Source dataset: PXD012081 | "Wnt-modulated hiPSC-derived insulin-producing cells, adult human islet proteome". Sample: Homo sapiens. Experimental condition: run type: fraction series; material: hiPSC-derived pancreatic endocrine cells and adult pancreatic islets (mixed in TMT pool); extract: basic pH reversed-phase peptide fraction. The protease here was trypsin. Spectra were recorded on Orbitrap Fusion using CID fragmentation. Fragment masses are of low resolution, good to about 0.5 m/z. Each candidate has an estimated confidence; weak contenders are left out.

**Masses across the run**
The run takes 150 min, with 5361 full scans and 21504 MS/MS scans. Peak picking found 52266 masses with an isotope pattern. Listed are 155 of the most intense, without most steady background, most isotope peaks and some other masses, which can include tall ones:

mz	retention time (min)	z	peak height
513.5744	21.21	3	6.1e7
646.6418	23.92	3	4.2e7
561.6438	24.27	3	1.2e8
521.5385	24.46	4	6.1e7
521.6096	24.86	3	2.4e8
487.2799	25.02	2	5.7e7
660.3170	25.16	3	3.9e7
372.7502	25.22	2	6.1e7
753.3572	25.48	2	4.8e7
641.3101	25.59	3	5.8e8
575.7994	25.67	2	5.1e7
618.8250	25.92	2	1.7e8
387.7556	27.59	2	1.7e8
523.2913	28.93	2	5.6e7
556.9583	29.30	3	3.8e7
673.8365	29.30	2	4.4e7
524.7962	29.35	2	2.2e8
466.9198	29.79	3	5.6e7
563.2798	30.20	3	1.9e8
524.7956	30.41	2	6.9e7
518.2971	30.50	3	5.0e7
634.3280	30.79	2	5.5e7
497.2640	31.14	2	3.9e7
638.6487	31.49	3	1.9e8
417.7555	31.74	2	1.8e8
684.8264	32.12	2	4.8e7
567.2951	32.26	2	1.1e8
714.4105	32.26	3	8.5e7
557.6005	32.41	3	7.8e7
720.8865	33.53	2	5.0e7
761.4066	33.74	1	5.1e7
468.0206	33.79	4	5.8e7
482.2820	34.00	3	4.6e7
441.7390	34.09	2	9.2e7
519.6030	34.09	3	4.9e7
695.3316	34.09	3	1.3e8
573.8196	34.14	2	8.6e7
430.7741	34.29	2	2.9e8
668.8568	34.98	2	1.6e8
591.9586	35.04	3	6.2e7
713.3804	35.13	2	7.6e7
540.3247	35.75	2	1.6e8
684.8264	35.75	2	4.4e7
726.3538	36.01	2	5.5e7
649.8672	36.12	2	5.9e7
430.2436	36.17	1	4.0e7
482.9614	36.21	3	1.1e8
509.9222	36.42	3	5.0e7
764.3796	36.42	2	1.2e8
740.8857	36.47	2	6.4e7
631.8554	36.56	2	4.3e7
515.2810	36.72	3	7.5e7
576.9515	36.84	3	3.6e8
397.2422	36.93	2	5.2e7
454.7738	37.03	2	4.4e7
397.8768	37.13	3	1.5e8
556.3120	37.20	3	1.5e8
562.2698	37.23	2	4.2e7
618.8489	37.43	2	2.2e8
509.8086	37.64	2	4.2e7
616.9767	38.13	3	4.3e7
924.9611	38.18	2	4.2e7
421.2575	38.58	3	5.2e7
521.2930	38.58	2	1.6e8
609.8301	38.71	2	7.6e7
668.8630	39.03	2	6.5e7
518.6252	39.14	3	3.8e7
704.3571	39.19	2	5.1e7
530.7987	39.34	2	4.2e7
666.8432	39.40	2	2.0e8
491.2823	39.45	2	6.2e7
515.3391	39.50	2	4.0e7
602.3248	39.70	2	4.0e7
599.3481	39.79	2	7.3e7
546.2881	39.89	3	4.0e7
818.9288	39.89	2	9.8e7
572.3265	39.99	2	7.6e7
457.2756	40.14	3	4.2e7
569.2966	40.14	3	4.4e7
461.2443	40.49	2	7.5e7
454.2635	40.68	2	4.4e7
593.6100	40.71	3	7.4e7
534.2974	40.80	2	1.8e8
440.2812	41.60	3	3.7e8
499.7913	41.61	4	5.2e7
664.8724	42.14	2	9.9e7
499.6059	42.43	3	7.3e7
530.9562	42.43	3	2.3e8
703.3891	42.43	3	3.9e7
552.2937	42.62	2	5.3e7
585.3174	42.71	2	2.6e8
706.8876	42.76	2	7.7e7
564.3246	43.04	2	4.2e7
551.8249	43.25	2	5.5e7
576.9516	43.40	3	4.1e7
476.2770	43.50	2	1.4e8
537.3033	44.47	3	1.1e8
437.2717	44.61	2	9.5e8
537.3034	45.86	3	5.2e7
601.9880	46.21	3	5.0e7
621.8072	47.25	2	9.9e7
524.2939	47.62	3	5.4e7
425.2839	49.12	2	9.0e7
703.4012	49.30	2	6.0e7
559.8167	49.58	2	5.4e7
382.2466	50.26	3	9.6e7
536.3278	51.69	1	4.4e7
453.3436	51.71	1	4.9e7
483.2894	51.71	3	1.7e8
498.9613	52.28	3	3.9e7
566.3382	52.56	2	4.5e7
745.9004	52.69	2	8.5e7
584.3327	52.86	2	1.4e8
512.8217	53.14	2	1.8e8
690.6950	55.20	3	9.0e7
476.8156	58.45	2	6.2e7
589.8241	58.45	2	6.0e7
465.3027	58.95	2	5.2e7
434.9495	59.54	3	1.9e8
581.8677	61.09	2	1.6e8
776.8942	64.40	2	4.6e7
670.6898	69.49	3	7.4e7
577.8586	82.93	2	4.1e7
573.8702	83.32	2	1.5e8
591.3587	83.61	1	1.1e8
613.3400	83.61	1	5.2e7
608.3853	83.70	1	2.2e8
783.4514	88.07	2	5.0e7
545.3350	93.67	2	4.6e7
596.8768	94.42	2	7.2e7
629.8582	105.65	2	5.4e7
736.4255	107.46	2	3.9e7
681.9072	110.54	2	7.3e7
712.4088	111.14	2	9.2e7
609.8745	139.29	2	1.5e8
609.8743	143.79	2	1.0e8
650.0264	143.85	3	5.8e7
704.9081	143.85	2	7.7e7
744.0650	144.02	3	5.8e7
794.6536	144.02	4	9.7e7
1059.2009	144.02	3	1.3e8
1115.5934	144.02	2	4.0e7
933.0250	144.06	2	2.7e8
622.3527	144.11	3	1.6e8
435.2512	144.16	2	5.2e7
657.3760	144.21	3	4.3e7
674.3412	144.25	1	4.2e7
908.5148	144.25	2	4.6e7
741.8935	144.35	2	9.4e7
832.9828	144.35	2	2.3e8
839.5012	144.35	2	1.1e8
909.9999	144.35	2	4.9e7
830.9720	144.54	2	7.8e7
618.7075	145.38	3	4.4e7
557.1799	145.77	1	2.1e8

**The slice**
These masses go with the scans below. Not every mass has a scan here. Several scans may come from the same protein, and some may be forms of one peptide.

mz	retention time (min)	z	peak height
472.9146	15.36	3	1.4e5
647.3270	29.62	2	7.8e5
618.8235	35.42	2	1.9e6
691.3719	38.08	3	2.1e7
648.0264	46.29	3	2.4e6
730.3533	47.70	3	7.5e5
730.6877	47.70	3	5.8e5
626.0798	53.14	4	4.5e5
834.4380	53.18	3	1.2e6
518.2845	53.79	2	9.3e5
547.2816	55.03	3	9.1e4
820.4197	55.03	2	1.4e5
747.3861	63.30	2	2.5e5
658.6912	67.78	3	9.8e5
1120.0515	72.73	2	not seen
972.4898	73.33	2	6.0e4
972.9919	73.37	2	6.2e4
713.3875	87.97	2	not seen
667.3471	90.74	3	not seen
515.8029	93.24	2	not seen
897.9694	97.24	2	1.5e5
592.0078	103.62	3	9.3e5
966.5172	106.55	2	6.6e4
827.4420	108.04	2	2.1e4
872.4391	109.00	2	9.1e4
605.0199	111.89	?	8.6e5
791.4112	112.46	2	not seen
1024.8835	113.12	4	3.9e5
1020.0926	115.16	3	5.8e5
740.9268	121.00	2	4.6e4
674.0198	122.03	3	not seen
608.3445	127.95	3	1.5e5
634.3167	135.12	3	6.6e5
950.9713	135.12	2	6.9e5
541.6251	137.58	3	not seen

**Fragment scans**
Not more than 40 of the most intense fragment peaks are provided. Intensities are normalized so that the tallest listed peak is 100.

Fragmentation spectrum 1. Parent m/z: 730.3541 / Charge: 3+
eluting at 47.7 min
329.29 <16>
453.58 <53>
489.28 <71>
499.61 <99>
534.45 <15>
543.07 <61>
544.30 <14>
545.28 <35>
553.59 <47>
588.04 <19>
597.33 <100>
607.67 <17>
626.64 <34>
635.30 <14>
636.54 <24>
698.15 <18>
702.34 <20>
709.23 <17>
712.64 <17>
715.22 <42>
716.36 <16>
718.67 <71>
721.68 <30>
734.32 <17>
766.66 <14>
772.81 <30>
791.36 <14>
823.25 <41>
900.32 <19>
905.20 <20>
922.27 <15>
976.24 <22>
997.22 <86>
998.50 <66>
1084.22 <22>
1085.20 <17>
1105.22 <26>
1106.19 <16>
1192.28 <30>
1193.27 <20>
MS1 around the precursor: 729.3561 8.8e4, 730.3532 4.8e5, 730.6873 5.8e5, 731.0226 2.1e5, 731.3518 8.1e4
Fragment ions:
y_5+ 545.28
y_7+ 715.22
y_10+ 900.32
y_11+ 997.22
y_11++ 499.61
y_12+ 1084.22
y_12++ 543.07
y_13++ 607.67
b_5+ 734.32
b_6+ 791.36
b_8+ 905.20
b_9+ 976.24
b_10+ 1105.22
b_11+ 1192.28
b_14++ 702.34
b_16++ 766.66
b_17++ 823.25
y_7-NH3+ 698.15
y_7+ 13C 716.36
y_12+ 13C 1085.20
b_10+ 13C 1106.19
b_11+ 13C 1193.27
Call: [+229.1629]-GTSC[+57.0215]VGGGAESPGGAGLSEGPR 99%
From: Putative transmembrane protein INAFM1 (INAFM1, C9JVW0)

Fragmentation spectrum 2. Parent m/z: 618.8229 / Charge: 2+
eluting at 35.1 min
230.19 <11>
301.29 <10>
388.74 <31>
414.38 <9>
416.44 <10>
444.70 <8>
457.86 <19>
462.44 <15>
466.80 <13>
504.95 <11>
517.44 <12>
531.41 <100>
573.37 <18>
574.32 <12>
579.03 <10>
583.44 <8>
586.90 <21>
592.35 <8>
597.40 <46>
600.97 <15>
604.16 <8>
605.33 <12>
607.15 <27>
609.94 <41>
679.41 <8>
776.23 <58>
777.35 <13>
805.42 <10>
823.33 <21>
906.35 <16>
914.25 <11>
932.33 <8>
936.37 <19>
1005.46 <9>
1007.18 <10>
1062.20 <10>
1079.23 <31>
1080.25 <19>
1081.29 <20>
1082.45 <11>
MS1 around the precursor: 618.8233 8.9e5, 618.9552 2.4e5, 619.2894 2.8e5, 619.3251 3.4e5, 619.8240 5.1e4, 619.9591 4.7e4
Fragment ions:
y_7+ 823.33
y_8+ 936.37
b_1+ 301.29
b_2+ 414.38
b_5+ 805.42
b_6+ 906.35
b_7+ 1005.46
prec-H2O++ 609.94
Call: [+229.1629]-ALC[+57.0215]C[+57.0215]ATVGR 99%
From: Fibrillin-3 (FBN3, Q75N90)

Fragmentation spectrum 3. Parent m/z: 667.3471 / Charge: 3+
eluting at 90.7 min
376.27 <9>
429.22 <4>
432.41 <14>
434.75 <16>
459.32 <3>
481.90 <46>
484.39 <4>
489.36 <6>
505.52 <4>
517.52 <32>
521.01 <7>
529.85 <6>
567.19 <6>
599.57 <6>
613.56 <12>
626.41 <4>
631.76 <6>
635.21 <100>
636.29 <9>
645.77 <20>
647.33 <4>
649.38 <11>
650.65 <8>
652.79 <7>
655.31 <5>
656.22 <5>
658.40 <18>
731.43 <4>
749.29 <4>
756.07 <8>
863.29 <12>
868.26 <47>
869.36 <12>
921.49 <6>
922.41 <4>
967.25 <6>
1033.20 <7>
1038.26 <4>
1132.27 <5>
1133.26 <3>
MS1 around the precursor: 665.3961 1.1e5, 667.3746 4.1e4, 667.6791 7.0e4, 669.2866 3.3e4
Fragment ions:
y_8+ 868.26
y_8++ 434.75
y_9+ 967.25
y_9++ 484.39
y_10+ 1038.26
y_12++ 626.41
b_5+ 749.29
b_6+ 863.29
b_7++ 481.90
b_8++ 517.52
b_6++ or b_2+ 432.41
y_8+ 13C 869.36
Call: [+229.1629]-AMGPYNVAVPSDVSHAR 90%
From: Transmembrane protein 39A (TMEM39A, Q9NV64)

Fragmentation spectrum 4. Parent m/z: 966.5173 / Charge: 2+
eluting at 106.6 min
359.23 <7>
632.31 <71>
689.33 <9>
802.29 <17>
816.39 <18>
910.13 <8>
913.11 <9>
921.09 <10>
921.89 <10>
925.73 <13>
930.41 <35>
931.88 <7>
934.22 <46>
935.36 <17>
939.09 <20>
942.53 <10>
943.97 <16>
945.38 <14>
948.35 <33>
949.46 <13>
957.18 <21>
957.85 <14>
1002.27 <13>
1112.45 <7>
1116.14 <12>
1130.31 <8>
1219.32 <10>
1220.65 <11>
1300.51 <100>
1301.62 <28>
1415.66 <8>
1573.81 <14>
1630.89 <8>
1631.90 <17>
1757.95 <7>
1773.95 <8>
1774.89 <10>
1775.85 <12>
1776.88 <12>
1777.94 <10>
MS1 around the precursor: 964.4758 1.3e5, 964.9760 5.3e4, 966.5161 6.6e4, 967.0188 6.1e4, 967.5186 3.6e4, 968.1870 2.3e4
Fragment ions:
y_7+ 816.39
y_8+ 945.38
y_9+ 1002.27
y_10+ 1130.31
y_12+ 1300.51
y_13+ 1415.66
y_15+ 1573.81
b_1+ 359.23
b_4+ 632.31
b_5+ 689.33
b_6+ 802.29
b_7+ 930.41
b_15+ 1757.95
y_10-H2O+ 1112.45
prec-H2O++ 957.18
y_12+ 13C 1301.62
Call: [+229.1629]-ESADGLQGETQLLVSR 99%
From: Proliferation marker protein Ki-67 (MKI67, P46013)

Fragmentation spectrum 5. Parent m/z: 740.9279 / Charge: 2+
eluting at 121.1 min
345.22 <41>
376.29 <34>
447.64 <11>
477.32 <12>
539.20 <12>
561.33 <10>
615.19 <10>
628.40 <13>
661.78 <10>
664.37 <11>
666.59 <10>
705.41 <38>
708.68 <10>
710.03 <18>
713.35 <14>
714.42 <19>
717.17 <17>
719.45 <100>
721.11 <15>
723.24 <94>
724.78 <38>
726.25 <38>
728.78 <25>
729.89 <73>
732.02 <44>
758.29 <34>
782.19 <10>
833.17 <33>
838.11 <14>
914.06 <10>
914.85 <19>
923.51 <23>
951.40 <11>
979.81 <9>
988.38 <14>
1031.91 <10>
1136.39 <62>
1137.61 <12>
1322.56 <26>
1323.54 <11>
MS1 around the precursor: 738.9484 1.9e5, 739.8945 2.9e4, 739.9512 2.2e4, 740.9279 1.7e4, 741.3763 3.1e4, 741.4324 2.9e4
Fragment ions:
y_1+ 376.29
y_2+ 477.32
y_4+ 723.24
y_5+ 838.11
y_6+ 951.40
y_8+ 1136.39
b_1+ 345.22
b_5+ 758.29
a_4+ 615.19
prec-H2O++ 732.02
Call: [+229.1629]-N[+0.9840]NALDFVTK[+229.1629] 70%; alternatively [+229.1629]-NN[+0.9840]ALDFVTK[+229.1629] 20%
The fragments leave the site open.
From: Apolipoprotein B-100 (APOB, P04114)

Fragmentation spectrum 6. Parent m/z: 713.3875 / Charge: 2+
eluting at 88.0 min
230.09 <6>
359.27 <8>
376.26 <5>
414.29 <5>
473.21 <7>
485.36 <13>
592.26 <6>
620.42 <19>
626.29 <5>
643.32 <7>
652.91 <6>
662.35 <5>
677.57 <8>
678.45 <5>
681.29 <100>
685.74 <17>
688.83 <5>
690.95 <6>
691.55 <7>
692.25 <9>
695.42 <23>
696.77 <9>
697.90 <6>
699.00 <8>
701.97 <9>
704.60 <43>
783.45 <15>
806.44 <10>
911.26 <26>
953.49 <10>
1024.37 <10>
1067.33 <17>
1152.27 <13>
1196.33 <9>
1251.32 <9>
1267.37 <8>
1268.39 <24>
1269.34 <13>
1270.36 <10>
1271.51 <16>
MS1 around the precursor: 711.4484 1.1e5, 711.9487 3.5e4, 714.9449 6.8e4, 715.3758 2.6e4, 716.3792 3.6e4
Fragment ions:
y_5+ 643.32
y_6+ 806.44
y_7+ 953.49
y_8+ 1067.33
b_1+ 359.27
b_2+ 473.21
b_3+ 620.42
b_4+ 783.45
b_5+ 911.26
b_6+ 1024.37
b_7+ 1152.27
b_8+ 1251.32
y_5-NH3+ 626.29
a_3+ 592.26
prec-H2O++ 704.60
Call: [+229.1629]-ENFYQLQVR 99%
From: Probable helicase senataxin (SETX, Q7Z333)

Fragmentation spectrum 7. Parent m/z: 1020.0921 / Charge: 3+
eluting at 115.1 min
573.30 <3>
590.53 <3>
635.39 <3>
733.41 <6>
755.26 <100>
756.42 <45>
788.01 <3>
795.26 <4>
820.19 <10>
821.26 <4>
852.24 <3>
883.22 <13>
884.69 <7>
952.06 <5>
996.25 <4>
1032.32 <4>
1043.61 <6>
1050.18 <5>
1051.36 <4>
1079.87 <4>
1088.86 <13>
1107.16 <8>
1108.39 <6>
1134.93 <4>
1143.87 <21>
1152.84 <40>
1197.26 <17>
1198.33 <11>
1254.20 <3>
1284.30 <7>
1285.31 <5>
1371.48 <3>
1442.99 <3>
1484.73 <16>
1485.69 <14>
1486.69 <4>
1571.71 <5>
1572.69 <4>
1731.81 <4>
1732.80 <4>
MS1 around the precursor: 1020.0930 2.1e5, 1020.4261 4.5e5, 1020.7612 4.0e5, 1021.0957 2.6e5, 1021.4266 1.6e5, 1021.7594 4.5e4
Fragment ions:
y_5+ 755.26
y_6+ 883.22
y_13++ 788.01
b_4+ 635.39
b_5+ 795.26
b_6+ 852.24
b_9+ 1197.26
b_11+ 1371.48
b_12+ 1484.73
b_13+ 1571.71
b_14+ 1731.81
b_17++ 952.06
b_19++ 1088.86
b_20++ 1152.84
b_20-H2O++ or b_20-NH3++ 1143.87
y_5+ 13C 756.42
b_9+ 13C 1198.33
b_12+ 13C 1485.69
b_13+ 13C 1572.69
b_14+ 13C 1732.80
Call: [+229.1629]-TGSC[+57.0215]C[+57.0215]GPTFSSLSC[+57.0215]GGGC[+57.0215]LQPC[+57.0215]C[+57.0215]YR 99%

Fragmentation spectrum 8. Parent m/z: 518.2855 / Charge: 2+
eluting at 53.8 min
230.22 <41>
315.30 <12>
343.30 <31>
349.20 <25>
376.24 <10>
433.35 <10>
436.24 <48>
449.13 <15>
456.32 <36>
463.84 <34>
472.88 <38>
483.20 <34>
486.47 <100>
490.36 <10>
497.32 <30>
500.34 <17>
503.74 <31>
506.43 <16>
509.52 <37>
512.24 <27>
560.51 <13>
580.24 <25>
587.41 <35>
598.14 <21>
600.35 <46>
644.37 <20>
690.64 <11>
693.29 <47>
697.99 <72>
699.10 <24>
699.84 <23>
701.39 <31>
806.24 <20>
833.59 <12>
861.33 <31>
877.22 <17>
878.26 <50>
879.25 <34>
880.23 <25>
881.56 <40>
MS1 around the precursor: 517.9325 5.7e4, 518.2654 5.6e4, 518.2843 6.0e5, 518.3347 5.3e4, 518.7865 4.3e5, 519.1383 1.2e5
Fragment ions:
y_4+ 449.13
y_5+ 580.24
y_6+ 693.29
b_1+ 343.30
b_2+ 456.32
b_3+ 587.41
b_4+ 644.37
b_5+ 701.39
b_6+ 861.33
a_1+ 315.30
prec-H2O++ 509.52
Call: [+229.1629]-LLMGGC[+57.0215]R 99%
From: Protein mab-21-like 2 (MAB21L2, Q9Y586)

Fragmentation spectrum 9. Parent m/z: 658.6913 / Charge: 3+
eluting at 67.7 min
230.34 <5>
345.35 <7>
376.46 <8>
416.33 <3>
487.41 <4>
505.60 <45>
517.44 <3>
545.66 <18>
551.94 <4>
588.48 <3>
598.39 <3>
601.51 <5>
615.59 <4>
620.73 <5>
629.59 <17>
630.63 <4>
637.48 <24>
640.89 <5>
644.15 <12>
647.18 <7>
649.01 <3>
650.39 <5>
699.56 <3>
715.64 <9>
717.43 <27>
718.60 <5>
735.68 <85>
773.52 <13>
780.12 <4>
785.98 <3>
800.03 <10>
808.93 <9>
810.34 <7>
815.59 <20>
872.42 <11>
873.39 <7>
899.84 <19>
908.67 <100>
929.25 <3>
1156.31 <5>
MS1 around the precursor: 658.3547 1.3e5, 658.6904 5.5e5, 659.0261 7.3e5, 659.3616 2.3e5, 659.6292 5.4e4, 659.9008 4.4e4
Fragment ions:
y_1+ 376.46
y_2+ 505.60
y_4+ 717.43
y_9++ 601.51
y_11++ 715.64
y_12++ 780.12
y_13++ 815.59
b_1+ 345.35
b_2+ 416.33
b_5+ 773.52
b_6+ 872.42
b_10++ 629.59
b_12++ 735.68
b_13++ 800.03
y_2-H2O+ 487.41
y_4-H2O+ 699.56
y_10-H2O++ 649.01
a_3+ 517.44
y_4+ 13C 718.60
b_6+ 13C 873.39
Call: [+229.1629]-DAEDIVGTARPDEK[+229.1629] 99%
From: Alpha-actinin-1 (ACTN1, P12814)

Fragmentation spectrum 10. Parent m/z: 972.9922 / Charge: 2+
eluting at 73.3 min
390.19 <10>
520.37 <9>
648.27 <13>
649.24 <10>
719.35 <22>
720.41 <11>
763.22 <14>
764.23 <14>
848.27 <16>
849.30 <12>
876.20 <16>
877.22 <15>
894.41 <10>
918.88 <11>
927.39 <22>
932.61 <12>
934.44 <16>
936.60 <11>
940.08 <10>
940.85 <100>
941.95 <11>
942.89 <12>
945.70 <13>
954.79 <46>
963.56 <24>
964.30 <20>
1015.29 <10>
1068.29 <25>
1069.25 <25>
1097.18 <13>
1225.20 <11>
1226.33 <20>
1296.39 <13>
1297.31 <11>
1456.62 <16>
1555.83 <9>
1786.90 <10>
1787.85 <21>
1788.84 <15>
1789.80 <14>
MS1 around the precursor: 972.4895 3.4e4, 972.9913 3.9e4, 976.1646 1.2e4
Fragment ions:
y_3+ 520.37
y_5+ 648.27
y_6+ 719.35
y_7+ 848.27
y_9+ 1068.29
y_11+ 1296.39
y_12+ 1456.62
y_13+ 1555.83
b_1+ 390.19
b_4+ 764.23
b_6+ 934.44
b_7+ 1097.18
b_8+ 1226.33
prec-H2O++ 963.56
y_6+ 13C 720.41
Call: [+229.1629]-C[+57.0215]VC[+57.0215]N[+0.9840]LGYEAGASGK[+229.1629] 50%; alternatively [+229.1629]-C[+57.0215]VC[+57.0215]NLGYEAGASGK[+229.1629] with an M+1 precursor 40%
The extra dalton could be deamidation or an isotope peak.
From: Fibrillin-3 (FBN3, Q75N90)

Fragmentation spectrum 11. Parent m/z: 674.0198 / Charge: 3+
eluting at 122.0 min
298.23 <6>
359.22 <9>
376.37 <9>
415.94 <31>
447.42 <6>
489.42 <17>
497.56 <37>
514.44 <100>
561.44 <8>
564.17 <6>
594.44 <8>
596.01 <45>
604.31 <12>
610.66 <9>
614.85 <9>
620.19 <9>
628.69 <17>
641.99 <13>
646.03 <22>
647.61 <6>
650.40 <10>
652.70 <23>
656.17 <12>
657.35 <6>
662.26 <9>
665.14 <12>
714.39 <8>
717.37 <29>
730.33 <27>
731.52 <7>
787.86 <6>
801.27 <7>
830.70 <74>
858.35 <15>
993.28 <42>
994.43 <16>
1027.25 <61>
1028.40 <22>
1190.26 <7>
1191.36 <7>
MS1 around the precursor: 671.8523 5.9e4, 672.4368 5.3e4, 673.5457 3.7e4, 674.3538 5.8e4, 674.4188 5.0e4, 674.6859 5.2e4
Fragment ions:
y_6+ 730.33
y_7+ 801.27
y_9+ 1027.25
y_9++ 514.44
y_10++ 596.01
y_11++ 652.70
b_4+ 604.31
b_5+ 717.37
b_5++ 359.22
b_6+ 830.70
b_6++ 415.94
b_7+ 993.28
b_7++ 497.56
b_9++ 610.66
b_10++ 646.03
y_6+ 13C 731.52
b_7+ 13C 994.43
y_9+ 13C 1028.40
Call: [+229.1629]-SDTAIIYPEAPEELSR 90%
From: Zinc finger E-box-binding homeobox 2 (ZEB2, O60315)

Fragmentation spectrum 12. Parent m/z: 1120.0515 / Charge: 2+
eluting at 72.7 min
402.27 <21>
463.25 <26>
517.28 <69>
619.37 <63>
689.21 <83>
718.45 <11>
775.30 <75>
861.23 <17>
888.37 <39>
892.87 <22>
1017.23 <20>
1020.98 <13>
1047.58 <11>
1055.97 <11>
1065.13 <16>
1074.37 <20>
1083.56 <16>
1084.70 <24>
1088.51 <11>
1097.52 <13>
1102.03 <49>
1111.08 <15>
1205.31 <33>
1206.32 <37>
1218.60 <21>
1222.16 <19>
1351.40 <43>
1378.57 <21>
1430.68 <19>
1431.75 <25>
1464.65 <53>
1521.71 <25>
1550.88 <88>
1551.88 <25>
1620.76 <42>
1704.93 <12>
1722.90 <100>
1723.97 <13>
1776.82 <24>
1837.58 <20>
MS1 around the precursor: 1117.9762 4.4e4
Fragment ions:
y_2+ 463.25
y_4+ 619.37
y_5+ 718.45
y_6+ 775.30
y_7+ 888.37
y_10+ 1218.60
y_11+ 1378.57
y_13+ 1550.88
y_15+ 1722.90
y_16+ 1837.58
b_2+ 402.27
b_3+ 517.28
b_5+ 689.21
b_7+ 861.23
b_11+ 1351.40
b_12+ 1464.65
b_13+ 1521.71
b_14+ 1620.76
b_16+ 1776.82
y_12-H2O+ 1431.75
y_15-H2O+ 1704.93
prec-H2O++ 1111.08
y_13+ 13C 1551.88
y_15+ 13C 1723.97
Call: [+229.1629]-GDN[+0.9840]GDTAC[+57.0215]SNEIGVGVSK[+229.1629] 98%
From: Fibrillin-1 (FBN1, P35555)

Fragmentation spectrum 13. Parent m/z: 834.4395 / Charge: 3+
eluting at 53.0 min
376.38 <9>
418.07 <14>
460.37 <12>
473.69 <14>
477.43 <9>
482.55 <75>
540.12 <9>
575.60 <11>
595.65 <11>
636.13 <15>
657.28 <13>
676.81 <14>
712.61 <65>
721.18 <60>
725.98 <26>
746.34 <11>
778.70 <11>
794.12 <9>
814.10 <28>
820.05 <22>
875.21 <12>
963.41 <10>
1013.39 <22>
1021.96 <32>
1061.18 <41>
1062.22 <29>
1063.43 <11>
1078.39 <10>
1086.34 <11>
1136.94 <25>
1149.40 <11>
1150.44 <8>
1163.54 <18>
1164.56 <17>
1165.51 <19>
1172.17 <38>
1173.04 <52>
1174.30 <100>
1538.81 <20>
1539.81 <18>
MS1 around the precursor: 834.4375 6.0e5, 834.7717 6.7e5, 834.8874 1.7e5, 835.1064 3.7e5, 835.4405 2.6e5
Fragment ions:
y_4+ 963.41
y_4++ 482.55
y_5+ 1078.39
y_6+ 1149.40
y_8++ 721.18
y_9++ 778.70
y_10++ 814.10
y_14++ 1021.96
y_15++ 1086.34
b_5+ 746.34
b_6+ 875.21
b_8+ 1061.18
b_9++ 595.65
b_10++ 676.81
b_11++ 712.61
b_8+ 13C 1062.22
y_6+ 13C 1150.44
Call: [+229.1629]-TEGTQEADQYADEK[+229.1629]TK[+229.1629] 99%
From: A-kinase anchor protein 12 (AKAP12, Q02952)

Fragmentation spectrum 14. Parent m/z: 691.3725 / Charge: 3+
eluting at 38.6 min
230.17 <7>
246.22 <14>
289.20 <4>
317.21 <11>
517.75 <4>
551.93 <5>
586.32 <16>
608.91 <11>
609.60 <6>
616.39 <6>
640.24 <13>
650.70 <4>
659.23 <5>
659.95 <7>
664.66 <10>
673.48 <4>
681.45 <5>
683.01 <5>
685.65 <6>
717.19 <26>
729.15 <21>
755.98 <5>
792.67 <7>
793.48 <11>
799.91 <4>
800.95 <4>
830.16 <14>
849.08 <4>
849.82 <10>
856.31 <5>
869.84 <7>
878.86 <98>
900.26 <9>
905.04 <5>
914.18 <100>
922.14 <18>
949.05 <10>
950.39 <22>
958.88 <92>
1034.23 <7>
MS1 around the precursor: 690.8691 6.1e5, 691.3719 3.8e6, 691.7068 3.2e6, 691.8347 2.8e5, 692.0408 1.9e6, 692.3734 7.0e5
Fragment ions:
y_2+ 246.22
y_5+ 616.39
y_7++ 551.93
y_8++ 608.91
y_9++ 673.48
y_10++ 717.19
y_12++ 830.16
y_13++ 878.86
y_13+++ 586.32
b_1+ 317.21
b_4+ 640.24
b_6+ 856.31
b_9++ 729.15
b_11++ 849.82
b_12++ 914.18
b_12-H2O++ 905.04
a_1+ 289.20
b_8++ or y_9-H2O++ 664.66
prec-H2O+++ 685.65
Call: [+229.1629]-SPPESENK[+229.1629]EQLEAR 99%
From: Squalene monooxygenase (SQLE, Q14534)

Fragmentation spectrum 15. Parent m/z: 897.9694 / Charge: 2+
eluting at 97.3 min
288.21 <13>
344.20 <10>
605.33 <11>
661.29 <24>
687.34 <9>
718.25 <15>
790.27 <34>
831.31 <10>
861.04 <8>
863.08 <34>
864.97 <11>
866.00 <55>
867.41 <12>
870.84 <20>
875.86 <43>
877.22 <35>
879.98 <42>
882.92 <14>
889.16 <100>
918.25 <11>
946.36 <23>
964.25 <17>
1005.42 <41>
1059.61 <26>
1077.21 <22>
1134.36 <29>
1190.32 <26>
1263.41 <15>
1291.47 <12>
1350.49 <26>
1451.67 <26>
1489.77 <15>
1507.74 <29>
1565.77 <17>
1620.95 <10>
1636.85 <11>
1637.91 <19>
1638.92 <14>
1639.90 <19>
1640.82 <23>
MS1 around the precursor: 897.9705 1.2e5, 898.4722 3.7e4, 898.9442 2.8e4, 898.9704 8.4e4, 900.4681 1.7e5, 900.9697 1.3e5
Fragment ions:
y_2+ 288.21
y_5+ 605.33
y_6+ 718.25
y_7+ 831.31
y_8+ 918.25
y_9+ 1005.42
y_10+ 1134.36
y_11+ 1263.41
y_12+ 1350.49
y_13+ 1451.67
b_1+ 344.20
b_4+ 661.29
b_5+ 790.27
b_6+ 877.22
b_7+ 964.25
b_8+ 1077.21
b_9+ 1190.32
b_10+ 1291.47
b_12+ 1507.74
b_7-H2O+ 946.36
prec-H2O++ 889.16
Call: [+229.1629]-NTSEESSLLTSELR 99%
From: Bromodomain adjacent to zinc finger domain protein 2B (BAZ2B, Q9UIF8)

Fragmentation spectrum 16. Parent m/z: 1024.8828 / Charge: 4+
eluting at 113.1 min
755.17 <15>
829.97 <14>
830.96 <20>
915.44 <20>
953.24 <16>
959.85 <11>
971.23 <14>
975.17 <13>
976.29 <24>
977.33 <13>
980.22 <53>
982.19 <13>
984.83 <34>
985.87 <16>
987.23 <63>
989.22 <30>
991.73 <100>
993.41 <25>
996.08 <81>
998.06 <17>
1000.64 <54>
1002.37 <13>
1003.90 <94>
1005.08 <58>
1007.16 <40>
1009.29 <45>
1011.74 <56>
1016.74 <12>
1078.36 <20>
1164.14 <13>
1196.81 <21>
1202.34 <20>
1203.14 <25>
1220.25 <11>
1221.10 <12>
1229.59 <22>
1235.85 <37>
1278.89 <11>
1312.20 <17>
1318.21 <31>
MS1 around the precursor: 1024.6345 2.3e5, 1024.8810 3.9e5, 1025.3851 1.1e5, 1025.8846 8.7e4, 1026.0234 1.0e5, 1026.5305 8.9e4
Fragment ions: none made
Call: unassigned

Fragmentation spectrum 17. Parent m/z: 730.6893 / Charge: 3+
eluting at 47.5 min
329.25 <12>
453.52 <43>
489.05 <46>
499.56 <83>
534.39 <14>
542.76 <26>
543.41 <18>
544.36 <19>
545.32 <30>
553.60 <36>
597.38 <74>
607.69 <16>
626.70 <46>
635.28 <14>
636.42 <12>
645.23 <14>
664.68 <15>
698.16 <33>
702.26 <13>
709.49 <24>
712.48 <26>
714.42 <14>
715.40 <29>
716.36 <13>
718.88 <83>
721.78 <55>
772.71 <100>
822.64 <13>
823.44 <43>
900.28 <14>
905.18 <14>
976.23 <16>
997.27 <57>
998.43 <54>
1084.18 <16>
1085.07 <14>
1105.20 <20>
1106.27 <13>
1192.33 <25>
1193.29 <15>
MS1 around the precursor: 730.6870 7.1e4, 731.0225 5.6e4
Fragment ions:
y_5+ 545.32
y_7+ 715.40
y_10+ 900.28
y_11+ 997.27
y_11++ 499.56
y_12+ 1084.18
y_12++ 542.76
y_13++ 607.69
b_4+ 635.28
b_8+ 905.18
b_9+ 976.23
b_10+ 1105.20
b_11+ 1192.33
b_12++ 645.23
b_14++ 702.26
b_17++ 822.64
b_13-H2O++ 664.68
y_7+ 13C 716.36
y_12+ 13C 1085.07
b_10+ 13C 1106.27
b_11+ 13C 1193.29
Call: [+229.1629]-GTSC[+57.0215]VGGGAESPGGAGLSEGPR with an M+1 precursor 90%
From: Putative transmembrane protein INAFM1 (INAFM1, C9JVW0)

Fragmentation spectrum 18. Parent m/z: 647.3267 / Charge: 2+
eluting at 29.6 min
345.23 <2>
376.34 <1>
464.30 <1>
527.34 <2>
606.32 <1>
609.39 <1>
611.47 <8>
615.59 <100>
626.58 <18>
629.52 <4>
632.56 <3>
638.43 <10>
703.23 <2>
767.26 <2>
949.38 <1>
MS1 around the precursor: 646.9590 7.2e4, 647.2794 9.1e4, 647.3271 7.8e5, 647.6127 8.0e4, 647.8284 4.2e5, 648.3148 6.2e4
Fragment ions:
b_4+ 767.26
a_2+ 464.30
a_3+ 611.47
prec-H2O++ 638.43
Call: [+229.1629]-DFM[+15.9949]QPPASR 90%
From: Protein MON2 homolog (MON2, Q7Z3U7)

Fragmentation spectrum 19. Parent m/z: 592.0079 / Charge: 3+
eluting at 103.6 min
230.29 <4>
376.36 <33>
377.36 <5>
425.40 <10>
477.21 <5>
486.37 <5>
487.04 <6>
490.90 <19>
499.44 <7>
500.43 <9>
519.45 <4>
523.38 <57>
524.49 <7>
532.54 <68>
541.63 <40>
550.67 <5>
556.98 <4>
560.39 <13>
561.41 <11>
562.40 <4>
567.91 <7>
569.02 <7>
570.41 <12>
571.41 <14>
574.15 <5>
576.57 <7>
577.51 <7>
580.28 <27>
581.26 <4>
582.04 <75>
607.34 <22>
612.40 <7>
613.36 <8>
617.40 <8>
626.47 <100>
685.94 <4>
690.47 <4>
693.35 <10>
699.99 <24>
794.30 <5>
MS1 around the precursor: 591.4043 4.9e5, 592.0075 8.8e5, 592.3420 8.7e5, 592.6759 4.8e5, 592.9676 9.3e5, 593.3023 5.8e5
Fragment ions:
y_1+ 376.36
y_2+ 523.38
y_4+ 693.35
b_7++ 425.40
b_8++ 490.90
b_9++ 541.63
b_11++ 626.47
b_12++ 699.99
b_9-H2O++ 532.54
b_10-H2O++ 582.04
y_1+ 13C 377.36
y_2+ 13C 524.49
Call: [+229.1629]-HPLTGGGMTVAFK[+229.1629] 98%
From: Squalene monooxygenase (SQLE, Q14534)

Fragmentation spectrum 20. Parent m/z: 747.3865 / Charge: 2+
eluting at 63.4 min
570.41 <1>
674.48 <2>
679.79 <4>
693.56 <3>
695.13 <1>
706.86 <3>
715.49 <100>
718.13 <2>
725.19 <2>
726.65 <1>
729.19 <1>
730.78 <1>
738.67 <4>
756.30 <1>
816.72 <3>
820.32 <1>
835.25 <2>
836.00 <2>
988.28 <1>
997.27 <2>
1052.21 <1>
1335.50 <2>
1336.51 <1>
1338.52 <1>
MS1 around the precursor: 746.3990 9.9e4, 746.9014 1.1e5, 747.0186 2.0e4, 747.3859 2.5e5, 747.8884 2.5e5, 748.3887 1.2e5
Fragment ions:
b_5+ 820.32
Call: [+229.1629]-M[+15.9949]NSLEMTPAVR 60%
From: Heme oxygenase 1 (HMOX1, P09601), if the peptide is right

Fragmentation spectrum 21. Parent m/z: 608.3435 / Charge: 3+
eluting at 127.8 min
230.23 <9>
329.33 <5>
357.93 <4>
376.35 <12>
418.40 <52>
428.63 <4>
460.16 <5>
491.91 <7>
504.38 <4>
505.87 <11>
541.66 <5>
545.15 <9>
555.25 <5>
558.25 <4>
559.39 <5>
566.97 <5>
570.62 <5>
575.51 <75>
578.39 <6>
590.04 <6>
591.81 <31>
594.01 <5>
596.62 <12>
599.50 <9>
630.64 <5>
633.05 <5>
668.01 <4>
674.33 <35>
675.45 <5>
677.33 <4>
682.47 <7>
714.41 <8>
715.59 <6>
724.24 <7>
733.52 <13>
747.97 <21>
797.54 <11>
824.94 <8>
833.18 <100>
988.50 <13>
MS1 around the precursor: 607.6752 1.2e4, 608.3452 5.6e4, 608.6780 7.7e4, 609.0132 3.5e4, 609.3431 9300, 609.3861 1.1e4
Fragment ions: none made
Call: no confident match

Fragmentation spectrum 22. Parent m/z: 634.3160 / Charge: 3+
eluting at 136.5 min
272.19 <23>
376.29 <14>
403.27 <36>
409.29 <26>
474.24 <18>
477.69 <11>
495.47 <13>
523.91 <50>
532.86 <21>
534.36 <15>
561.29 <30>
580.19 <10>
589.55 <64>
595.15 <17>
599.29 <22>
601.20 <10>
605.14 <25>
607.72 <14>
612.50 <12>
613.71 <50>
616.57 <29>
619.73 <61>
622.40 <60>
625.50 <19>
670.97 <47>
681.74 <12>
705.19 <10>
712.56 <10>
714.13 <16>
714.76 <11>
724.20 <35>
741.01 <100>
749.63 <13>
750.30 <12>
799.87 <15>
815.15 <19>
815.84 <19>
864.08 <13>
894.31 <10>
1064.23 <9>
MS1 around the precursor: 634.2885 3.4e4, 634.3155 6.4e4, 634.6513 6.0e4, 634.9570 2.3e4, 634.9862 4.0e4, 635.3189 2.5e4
Fragment ions:
y_2+ 272.19
y_3+ 403.27
y_4+ 474.24
y_5+ 561.29
y_6+ 724.20
y_8+ 894.31
b_9++ 589.55
b_10++ 670.97
b_14++ 864.08
b_7-H2O++ 495.47
b_8-H2O++ 523.91
b_12-H2O++ 741.01
b_8++ or y_10-H2O++ 532.86
Call: [+229.1629]-TPDFESTGLYSAMPR 99%
From: Glycine amidinotransferase, mitochondrial (GATM, P50440)

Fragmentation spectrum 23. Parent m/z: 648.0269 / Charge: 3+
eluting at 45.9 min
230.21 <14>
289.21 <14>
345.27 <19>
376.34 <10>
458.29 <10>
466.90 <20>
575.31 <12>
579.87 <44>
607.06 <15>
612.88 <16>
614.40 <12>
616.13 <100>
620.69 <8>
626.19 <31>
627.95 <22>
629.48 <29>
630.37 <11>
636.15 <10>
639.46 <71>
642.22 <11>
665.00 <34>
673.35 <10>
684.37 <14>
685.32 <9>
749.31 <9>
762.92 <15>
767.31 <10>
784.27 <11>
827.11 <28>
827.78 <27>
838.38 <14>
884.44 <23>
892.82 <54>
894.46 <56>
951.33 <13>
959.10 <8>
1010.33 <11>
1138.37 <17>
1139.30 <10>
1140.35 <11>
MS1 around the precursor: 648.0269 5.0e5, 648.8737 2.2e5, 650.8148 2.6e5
Fragment ions:
y_2+ 289.21
y_5+ 614.40
y_7+ 784.27
y_10++ 684.37
y_11++ 749.31
b_3+ 575.31
b_4++ 466.90
b_6++ 579.87
b_7++ 629.48
b_8++ 665.00
b_10++ 762.92
b_11++ 827.78
b_12++ 884.44
prec-H2O+++ 642.22
Call: [+229.1629]-SEEK[+229.1629]PEVAPVENR 99%
From: Caytaxin (ATCAY, Q86WG3)

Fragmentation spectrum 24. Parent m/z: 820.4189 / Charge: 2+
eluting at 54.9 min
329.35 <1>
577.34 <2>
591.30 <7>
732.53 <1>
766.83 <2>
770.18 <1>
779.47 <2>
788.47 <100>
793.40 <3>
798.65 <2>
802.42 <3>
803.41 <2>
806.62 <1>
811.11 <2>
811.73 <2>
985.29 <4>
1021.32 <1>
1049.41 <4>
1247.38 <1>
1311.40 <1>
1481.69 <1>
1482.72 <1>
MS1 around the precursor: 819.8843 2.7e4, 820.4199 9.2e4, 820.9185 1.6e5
Fragment ions:
y_7+ 793.40
y_9+ 1049.41
b_3+ 591.30
Call: [+229.1629]-VFDQQSSPM[+15.9949]VTR 90%
From: Phosphatidylinositol 3,4,5-trisphosphate 5-phosphatase 2 (INPPL1, O15357)

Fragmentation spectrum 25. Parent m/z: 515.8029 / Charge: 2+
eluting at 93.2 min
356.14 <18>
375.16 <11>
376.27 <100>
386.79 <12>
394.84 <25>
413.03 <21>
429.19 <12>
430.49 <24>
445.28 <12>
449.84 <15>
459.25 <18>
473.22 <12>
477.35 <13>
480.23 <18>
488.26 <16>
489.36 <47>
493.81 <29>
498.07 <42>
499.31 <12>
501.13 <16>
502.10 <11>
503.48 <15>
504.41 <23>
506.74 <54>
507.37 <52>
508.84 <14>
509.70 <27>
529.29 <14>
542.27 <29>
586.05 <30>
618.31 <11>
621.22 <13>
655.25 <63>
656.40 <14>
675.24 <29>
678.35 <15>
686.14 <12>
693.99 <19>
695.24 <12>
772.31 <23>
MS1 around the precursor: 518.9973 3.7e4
Fragment ions:
y_1+ 376.27
y_2+ 489.36
y_3+ 618.31
y_4+ 675.24
y_5++ 394.84
y_6++ 459.25
b_3+ 356.14
b_5+ 542.27
b_6+ 655.25
prec-H2O++ 506.74
b_6+ 13C 656.40
Call: [+42.0106]-AELGELK[+229.1629] 99%
From: E3 SUMO-protein ligase PIAS3 (PIAS3, Q9Y6X2)

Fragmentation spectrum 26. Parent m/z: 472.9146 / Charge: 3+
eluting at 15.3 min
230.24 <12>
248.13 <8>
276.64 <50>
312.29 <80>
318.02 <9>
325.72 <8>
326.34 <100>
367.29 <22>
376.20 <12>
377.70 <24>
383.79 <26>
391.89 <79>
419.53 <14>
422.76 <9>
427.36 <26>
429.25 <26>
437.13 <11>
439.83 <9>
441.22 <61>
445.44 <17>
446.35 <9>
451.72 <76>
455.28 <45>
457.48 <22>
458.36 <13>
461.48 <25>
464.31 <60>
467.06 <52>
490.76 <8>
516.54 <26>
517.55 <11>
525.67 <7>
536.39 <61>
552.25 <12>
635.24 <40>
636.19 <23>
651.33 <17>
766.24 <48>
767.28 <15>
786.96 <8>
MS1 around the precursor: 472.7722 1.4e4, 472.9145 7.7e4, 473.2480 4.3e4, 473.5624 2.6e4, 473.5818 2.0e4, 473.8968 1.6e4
Fragment ions:
y_1+ 376.20
y_2+ 536.39
b_5++ 441.22
y_4++ or b_4++ 391.89
y_3+ or b_3+ 635.24
prec-H2O+++ 467.06
Call: [+229.1629]-M[+15.9949]EEFVC[+57.0215]K[+229.1629] 95%
From: Adiponectin receptor protein 2 (ADIPOR2, Q86V24)

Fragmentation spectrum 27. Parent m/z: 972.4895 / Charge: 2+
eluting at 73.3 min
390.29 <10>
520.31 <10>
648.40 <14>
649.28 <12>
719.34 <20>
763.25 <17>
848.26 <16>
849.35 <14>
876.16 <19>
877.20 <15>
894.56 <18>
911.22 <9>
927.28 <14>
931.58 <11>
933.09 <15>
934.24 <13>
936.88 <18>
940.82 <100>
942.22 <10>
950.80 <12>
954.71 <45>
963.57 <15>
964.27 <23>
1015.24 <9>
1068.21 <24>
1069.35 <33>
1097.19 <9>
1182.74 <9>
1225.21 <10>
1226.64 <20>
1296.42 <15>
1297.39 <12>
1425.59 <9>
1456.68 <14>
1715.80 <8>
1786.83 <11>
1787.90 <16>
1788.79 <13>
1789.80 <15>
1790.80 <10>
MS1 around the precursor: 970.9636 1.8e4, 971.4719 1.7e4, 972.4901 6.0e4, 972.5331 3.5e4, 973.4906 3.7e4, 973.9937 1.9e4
Fragment ions:
y_3+ 520.31
y_6+ 719.34
y_9+ 1068.21
b_1+ 390.29
b_4+ 763.25
b_5+ 876.16
b_6+ 933.09
b_8+ 1225.21
b_9+ 1296.42
y_5+ or y_11++ 648.40
y_7+ or a_5+ 848.26
prec-H2O++ 963.57
b_9+ 13C 1297.39
Call: [+229.1629]-C[+57.0215]VC[+57.0215]NLGYEAGASGK[+229.1629] 99%
From: Fibrillin-3 (FBN3, Q75N90)

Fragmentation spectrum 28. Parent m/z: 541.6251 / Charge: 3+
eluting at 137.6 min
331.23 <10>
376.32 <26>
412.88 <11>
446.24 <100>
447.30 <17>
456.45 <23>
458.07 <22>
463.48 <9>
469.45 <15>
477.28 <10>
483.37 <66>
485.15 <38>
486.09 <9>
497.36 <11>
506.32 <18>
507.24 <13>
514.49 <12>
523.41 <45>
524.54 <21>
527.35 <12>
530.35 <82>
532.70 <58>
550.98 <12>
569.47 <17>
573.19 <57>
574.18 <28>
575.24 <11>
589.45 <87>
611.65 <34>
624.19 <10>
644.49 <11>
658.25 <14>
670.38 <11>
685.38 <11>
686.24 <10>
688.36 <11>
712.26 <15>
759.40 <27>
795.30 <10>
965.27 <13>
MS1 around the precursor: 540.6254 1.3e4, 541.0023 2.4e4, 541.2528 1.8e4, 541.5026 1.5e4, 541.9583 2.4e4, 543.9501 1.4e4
Fragment ions:
y_4+ 446.24
y_6+ 658.25
y_9++ 456.45
b_4+ 712.26
b_7+ 965.27
b_7++ 483.37
b_9++ 589.45
y_4+ 13C 447.30
Call: [+229.1629]-MGMYPGVLVPSSR 90%
From: Arylsulfatase A (ARSA, P15289)

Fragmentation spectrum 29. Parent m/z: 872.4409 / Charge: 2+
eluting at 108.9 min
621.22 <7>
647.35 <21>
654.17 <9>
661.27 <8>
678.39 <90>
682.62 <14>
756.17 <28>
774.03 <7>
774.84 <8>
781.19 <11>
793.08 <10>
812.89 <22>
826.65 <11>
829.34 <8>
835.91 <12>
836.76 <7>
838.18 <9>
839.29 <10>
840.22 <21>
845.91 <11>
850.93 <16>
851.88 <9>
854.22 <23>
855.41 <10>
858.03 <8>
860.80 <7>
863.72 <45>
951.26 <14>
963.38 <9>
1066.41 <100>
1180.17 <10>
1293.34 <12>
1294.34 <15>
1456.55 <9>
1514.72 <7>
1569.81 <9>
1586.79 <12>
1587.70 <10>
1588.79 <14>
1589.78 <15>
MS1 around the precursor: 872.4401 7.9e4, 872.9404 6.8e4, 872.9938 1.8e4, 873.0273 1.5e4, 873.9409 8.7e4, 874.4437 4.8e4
Fragment ions:
y_5+ 678.39
y_6+ 793.08
y_8+ 963.38
y_11+ 1294.34
b_4+ 621.22
b_5+ 781.19
b_6+ 838.18
b_7+ 951.26
b_8+ 1066.41
b_9+ 1180.17
b_10+ 1293.34
b_11+ 1456.55
y_5-NH3+ 661.27
Call: [+229.1629]-GYGNC[+57.0215]GLDNLYLR 99%
From: Zinc finger protein 195 (ZNF195, O14628)

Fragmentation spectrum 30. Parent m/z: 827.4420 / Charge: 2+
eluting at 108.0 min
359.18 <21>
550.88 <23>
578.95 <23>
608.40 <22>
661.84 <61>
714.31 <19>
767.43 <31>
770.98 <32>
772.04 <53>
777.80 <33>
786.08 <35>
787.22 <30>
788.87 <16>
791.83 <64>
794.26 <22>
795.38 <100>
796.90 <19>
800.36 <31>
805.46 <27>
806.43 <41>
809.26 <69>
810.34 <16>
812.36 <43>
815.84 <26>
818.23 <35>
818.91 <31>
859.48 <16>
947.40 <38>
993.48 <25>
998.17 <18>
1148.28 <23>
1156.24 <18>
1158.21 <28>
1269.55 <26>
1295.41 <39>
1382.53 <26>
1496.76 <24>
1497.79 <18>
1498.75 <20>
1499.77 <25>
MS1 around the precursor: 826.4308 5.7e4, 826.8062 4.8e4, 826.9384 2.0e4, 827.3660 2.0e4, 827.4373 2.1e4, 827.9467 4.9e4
Fragment ions:
y_10+ 1148.28
y_11+ 1295.41
b_1+ 359.18
b_7+ 993.48
b_8+ 1156.24
b_9+ 1269.55
b_10+ 1382.53
prec-H2O++ 818.23
Call: [+229.1629]-EFGSSQQYLLPR 99%
From: Protein phosphatase Slingshot homolog 2 (SSH2, Q76I76)

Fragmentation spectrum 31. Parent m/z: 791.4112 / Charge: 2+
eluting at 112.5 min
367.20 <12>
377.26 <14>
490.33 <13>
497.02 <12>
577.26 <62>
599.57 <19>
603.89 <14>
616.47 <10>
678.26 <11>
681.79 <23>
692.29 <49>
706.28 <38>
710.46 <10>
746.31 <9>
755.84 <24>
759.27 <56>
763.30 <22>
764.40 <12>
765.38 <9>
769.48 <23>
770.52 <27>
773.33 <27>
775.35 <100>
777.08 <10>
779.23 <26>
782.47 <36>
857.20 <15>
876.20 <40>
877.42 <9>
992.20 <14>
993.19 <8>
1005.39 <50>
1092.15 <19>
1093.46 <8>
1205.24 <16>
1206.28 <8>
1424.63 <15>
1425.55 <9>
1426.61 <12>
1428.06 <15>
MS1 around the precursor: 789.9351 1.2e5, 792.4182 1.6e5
Fragment ions:
y_6+ 692.29
y_7+ 779.23
y_8+ 876.20
y_9+ 1005.39
b_1+ 377.26
b_2+ 490.33
b_4+ 706.28
a_4+ 678.26
a_5+ 775.35
y_5+ or b_3+ 577.26
prec-H2O++ 782.47
Call: [+229.1629]-FLSEPSDAVTMR 99%
From: Netrin receptor DCC (DCC, P43146)

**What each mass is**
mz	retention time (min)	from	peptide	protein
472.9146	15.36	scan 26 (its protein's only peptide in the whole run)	[+229.1629]-M[+15.9949]EEFVC[+57.0215]K[+229.1629]	ADIPOR2 (rests on one peptide)
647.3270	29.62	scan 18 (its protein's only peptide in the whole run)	[+229.1629]-DFM[+15.9949]QPPASR	MON2 (rests on one peptide)
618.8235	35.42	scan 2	[+229.1629]-ALC[+57.0215]C[+57.0215]ATVGR	FBN3
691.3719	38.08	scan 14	[+229.1629]-SPPESENK[+229.1629]EQLEAR	SQLE
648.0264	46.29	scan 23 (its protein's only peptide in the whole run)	[+229.1629]-SEEK[+229.1629]PEVAPVENR	ATCAY (rests on one peptide)
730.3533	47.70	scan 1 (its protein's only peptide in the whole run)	[+229.1629]-GTSC[+57.0215]VGGGAESPGGAGLSEGPR	INAFM1 (rests on one peptide)
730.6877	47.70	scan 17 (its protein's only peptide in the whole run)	[+229.1629]-GTSC[+57.0215]VGGGAESPGGAGLSEGPR with an M+1 precursor	INAFM1 (rests on one peptide)
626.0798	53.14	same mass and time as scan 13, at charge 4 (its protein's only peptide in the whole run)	[+229.1629]-TEGTQEADQYADEK[+229.1629]TK[+229.1629]	AKAP12 (rests on one peptide)
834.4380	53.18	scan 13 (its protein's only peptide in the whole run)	[+229.1629]-TEGTQEADQYADEK[+229.1629]TK[+229.1629]	AKAP12 (rests on one peptide)
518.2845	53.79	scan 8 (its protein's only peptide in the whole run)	[+229.1629]-LLMGGC[+57.0215]R	MAB21L2 (rests on one peptide)
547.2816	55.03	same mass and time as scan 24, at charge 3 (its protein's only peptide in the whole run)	[+229.1629]-VFDQQSSPM[+15.9949]VTR	INPPL1 (rests on one peptide)
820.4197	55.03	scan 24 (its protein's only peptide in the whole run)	[+229.1629]-VFDQQSSPM[+15.9949]VTR	INPPL1 (rests on one peptide)
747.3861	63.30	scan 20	[+229.1629]-M[+15.9949]NSLEMTPAVR (uncertain)	HMOX1, if the peptide is right
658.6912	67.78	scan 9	[+229.1629]-DAEDIVGTARPDEK[+229.1629]	ACTN1
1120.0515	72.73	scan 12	[+229.1629]-GDN[+0.9840]GDTAC[+57.0215]SNEIGVGVSK[+229.1629]	FBN1
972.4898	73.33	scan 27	[+229.1629]-C[+57.0215]VC[+57.0215]NLGYEAGASGK[+229.1629]	FBN3
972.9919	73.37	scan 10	[+229.1629]-C[+57.0215]VC[+57.0215]N[+0.9840]LGYEAGASGK[+229.1629] (uncertain)	FBN3
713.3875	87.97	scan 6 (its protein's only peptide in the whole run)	[+229.1629]-ENFYQLQVR	SETX (rests on one peptide)
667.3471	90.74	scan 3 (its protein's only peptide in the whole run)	[+229.1629]-AMGPYNVAVPSDVSHAR	TMEM39A (rests on one peptide)
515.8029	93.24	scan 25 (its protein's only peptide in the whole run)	[+42.0106]-AELGELK[+229.1629]	PIAS3 (rests on one peptide)
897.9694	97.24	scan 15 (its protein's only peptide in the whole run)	[+229.1629]-NTSEESSLLTSELR	BAZ2B (rests on one peptide)
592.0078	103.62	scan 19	[+229.1629]-HPLTGGGMTVAFK[+229.1629]	SQLE
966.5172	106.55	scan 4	[+229.1629]-ESADGLQGETQLLVSR	MKI67
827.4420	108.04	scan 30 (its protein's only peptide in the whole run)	[+229.1629]-EFGSSQQYLLPR	SSH2 (rests on one peptide)
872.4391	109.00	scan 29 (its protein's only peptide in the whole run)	[+229.1629]-GYGNC[+57.0215]GLDNLYLR	ZNF195 (rests on one peptide)
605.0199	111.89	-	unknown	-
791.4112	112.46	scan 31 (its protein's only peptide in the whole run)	[+229.1629]-FLSEPSDAVTMR	DCC (rests on one peptide)
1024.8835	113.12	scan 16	unknown	-
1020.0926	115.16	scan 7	[+229.1629]-TGSC[+57.0215]C[+57.0215]GPTFSSLSC[+57.0215]GGGC[+57.0215]LQPC[+57.0215]C[+57.0215]YR	-
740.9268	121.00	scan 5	[+229.1629]-N[+0.9840]NALDFVTK[+229.1629] (site uncertain)	APOB
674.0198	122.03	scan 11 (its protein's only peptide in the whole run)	[+229.1629]-SDTAIIYPEAPEELSR	ZEB2 (rests on one peptide)
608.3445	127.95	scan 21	unknown	-
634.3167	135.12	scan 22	[+229.1629]-TPDFESTGLYSAMPR	GATM
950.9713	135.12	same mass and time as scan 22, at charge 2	[+229.1629]-TPDFESTGLYSAMPR	GATM
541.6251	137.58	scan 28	[+229.1629]-MGMYPGVLVPSSR	ARSA

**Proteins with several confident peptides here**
- Scans 2, 10 and 27: 2 peptides of Fibrillin-3 (FBN3, Q75N90). These scans cover residues 208-216 and 707-720 of its 2809 residues.
- Scans 14 and 19: 2 peptides of Squalene monooxygenase (SQLE, Q14534). These scans cover residues 83-96 and 414-426 of its 574 residues.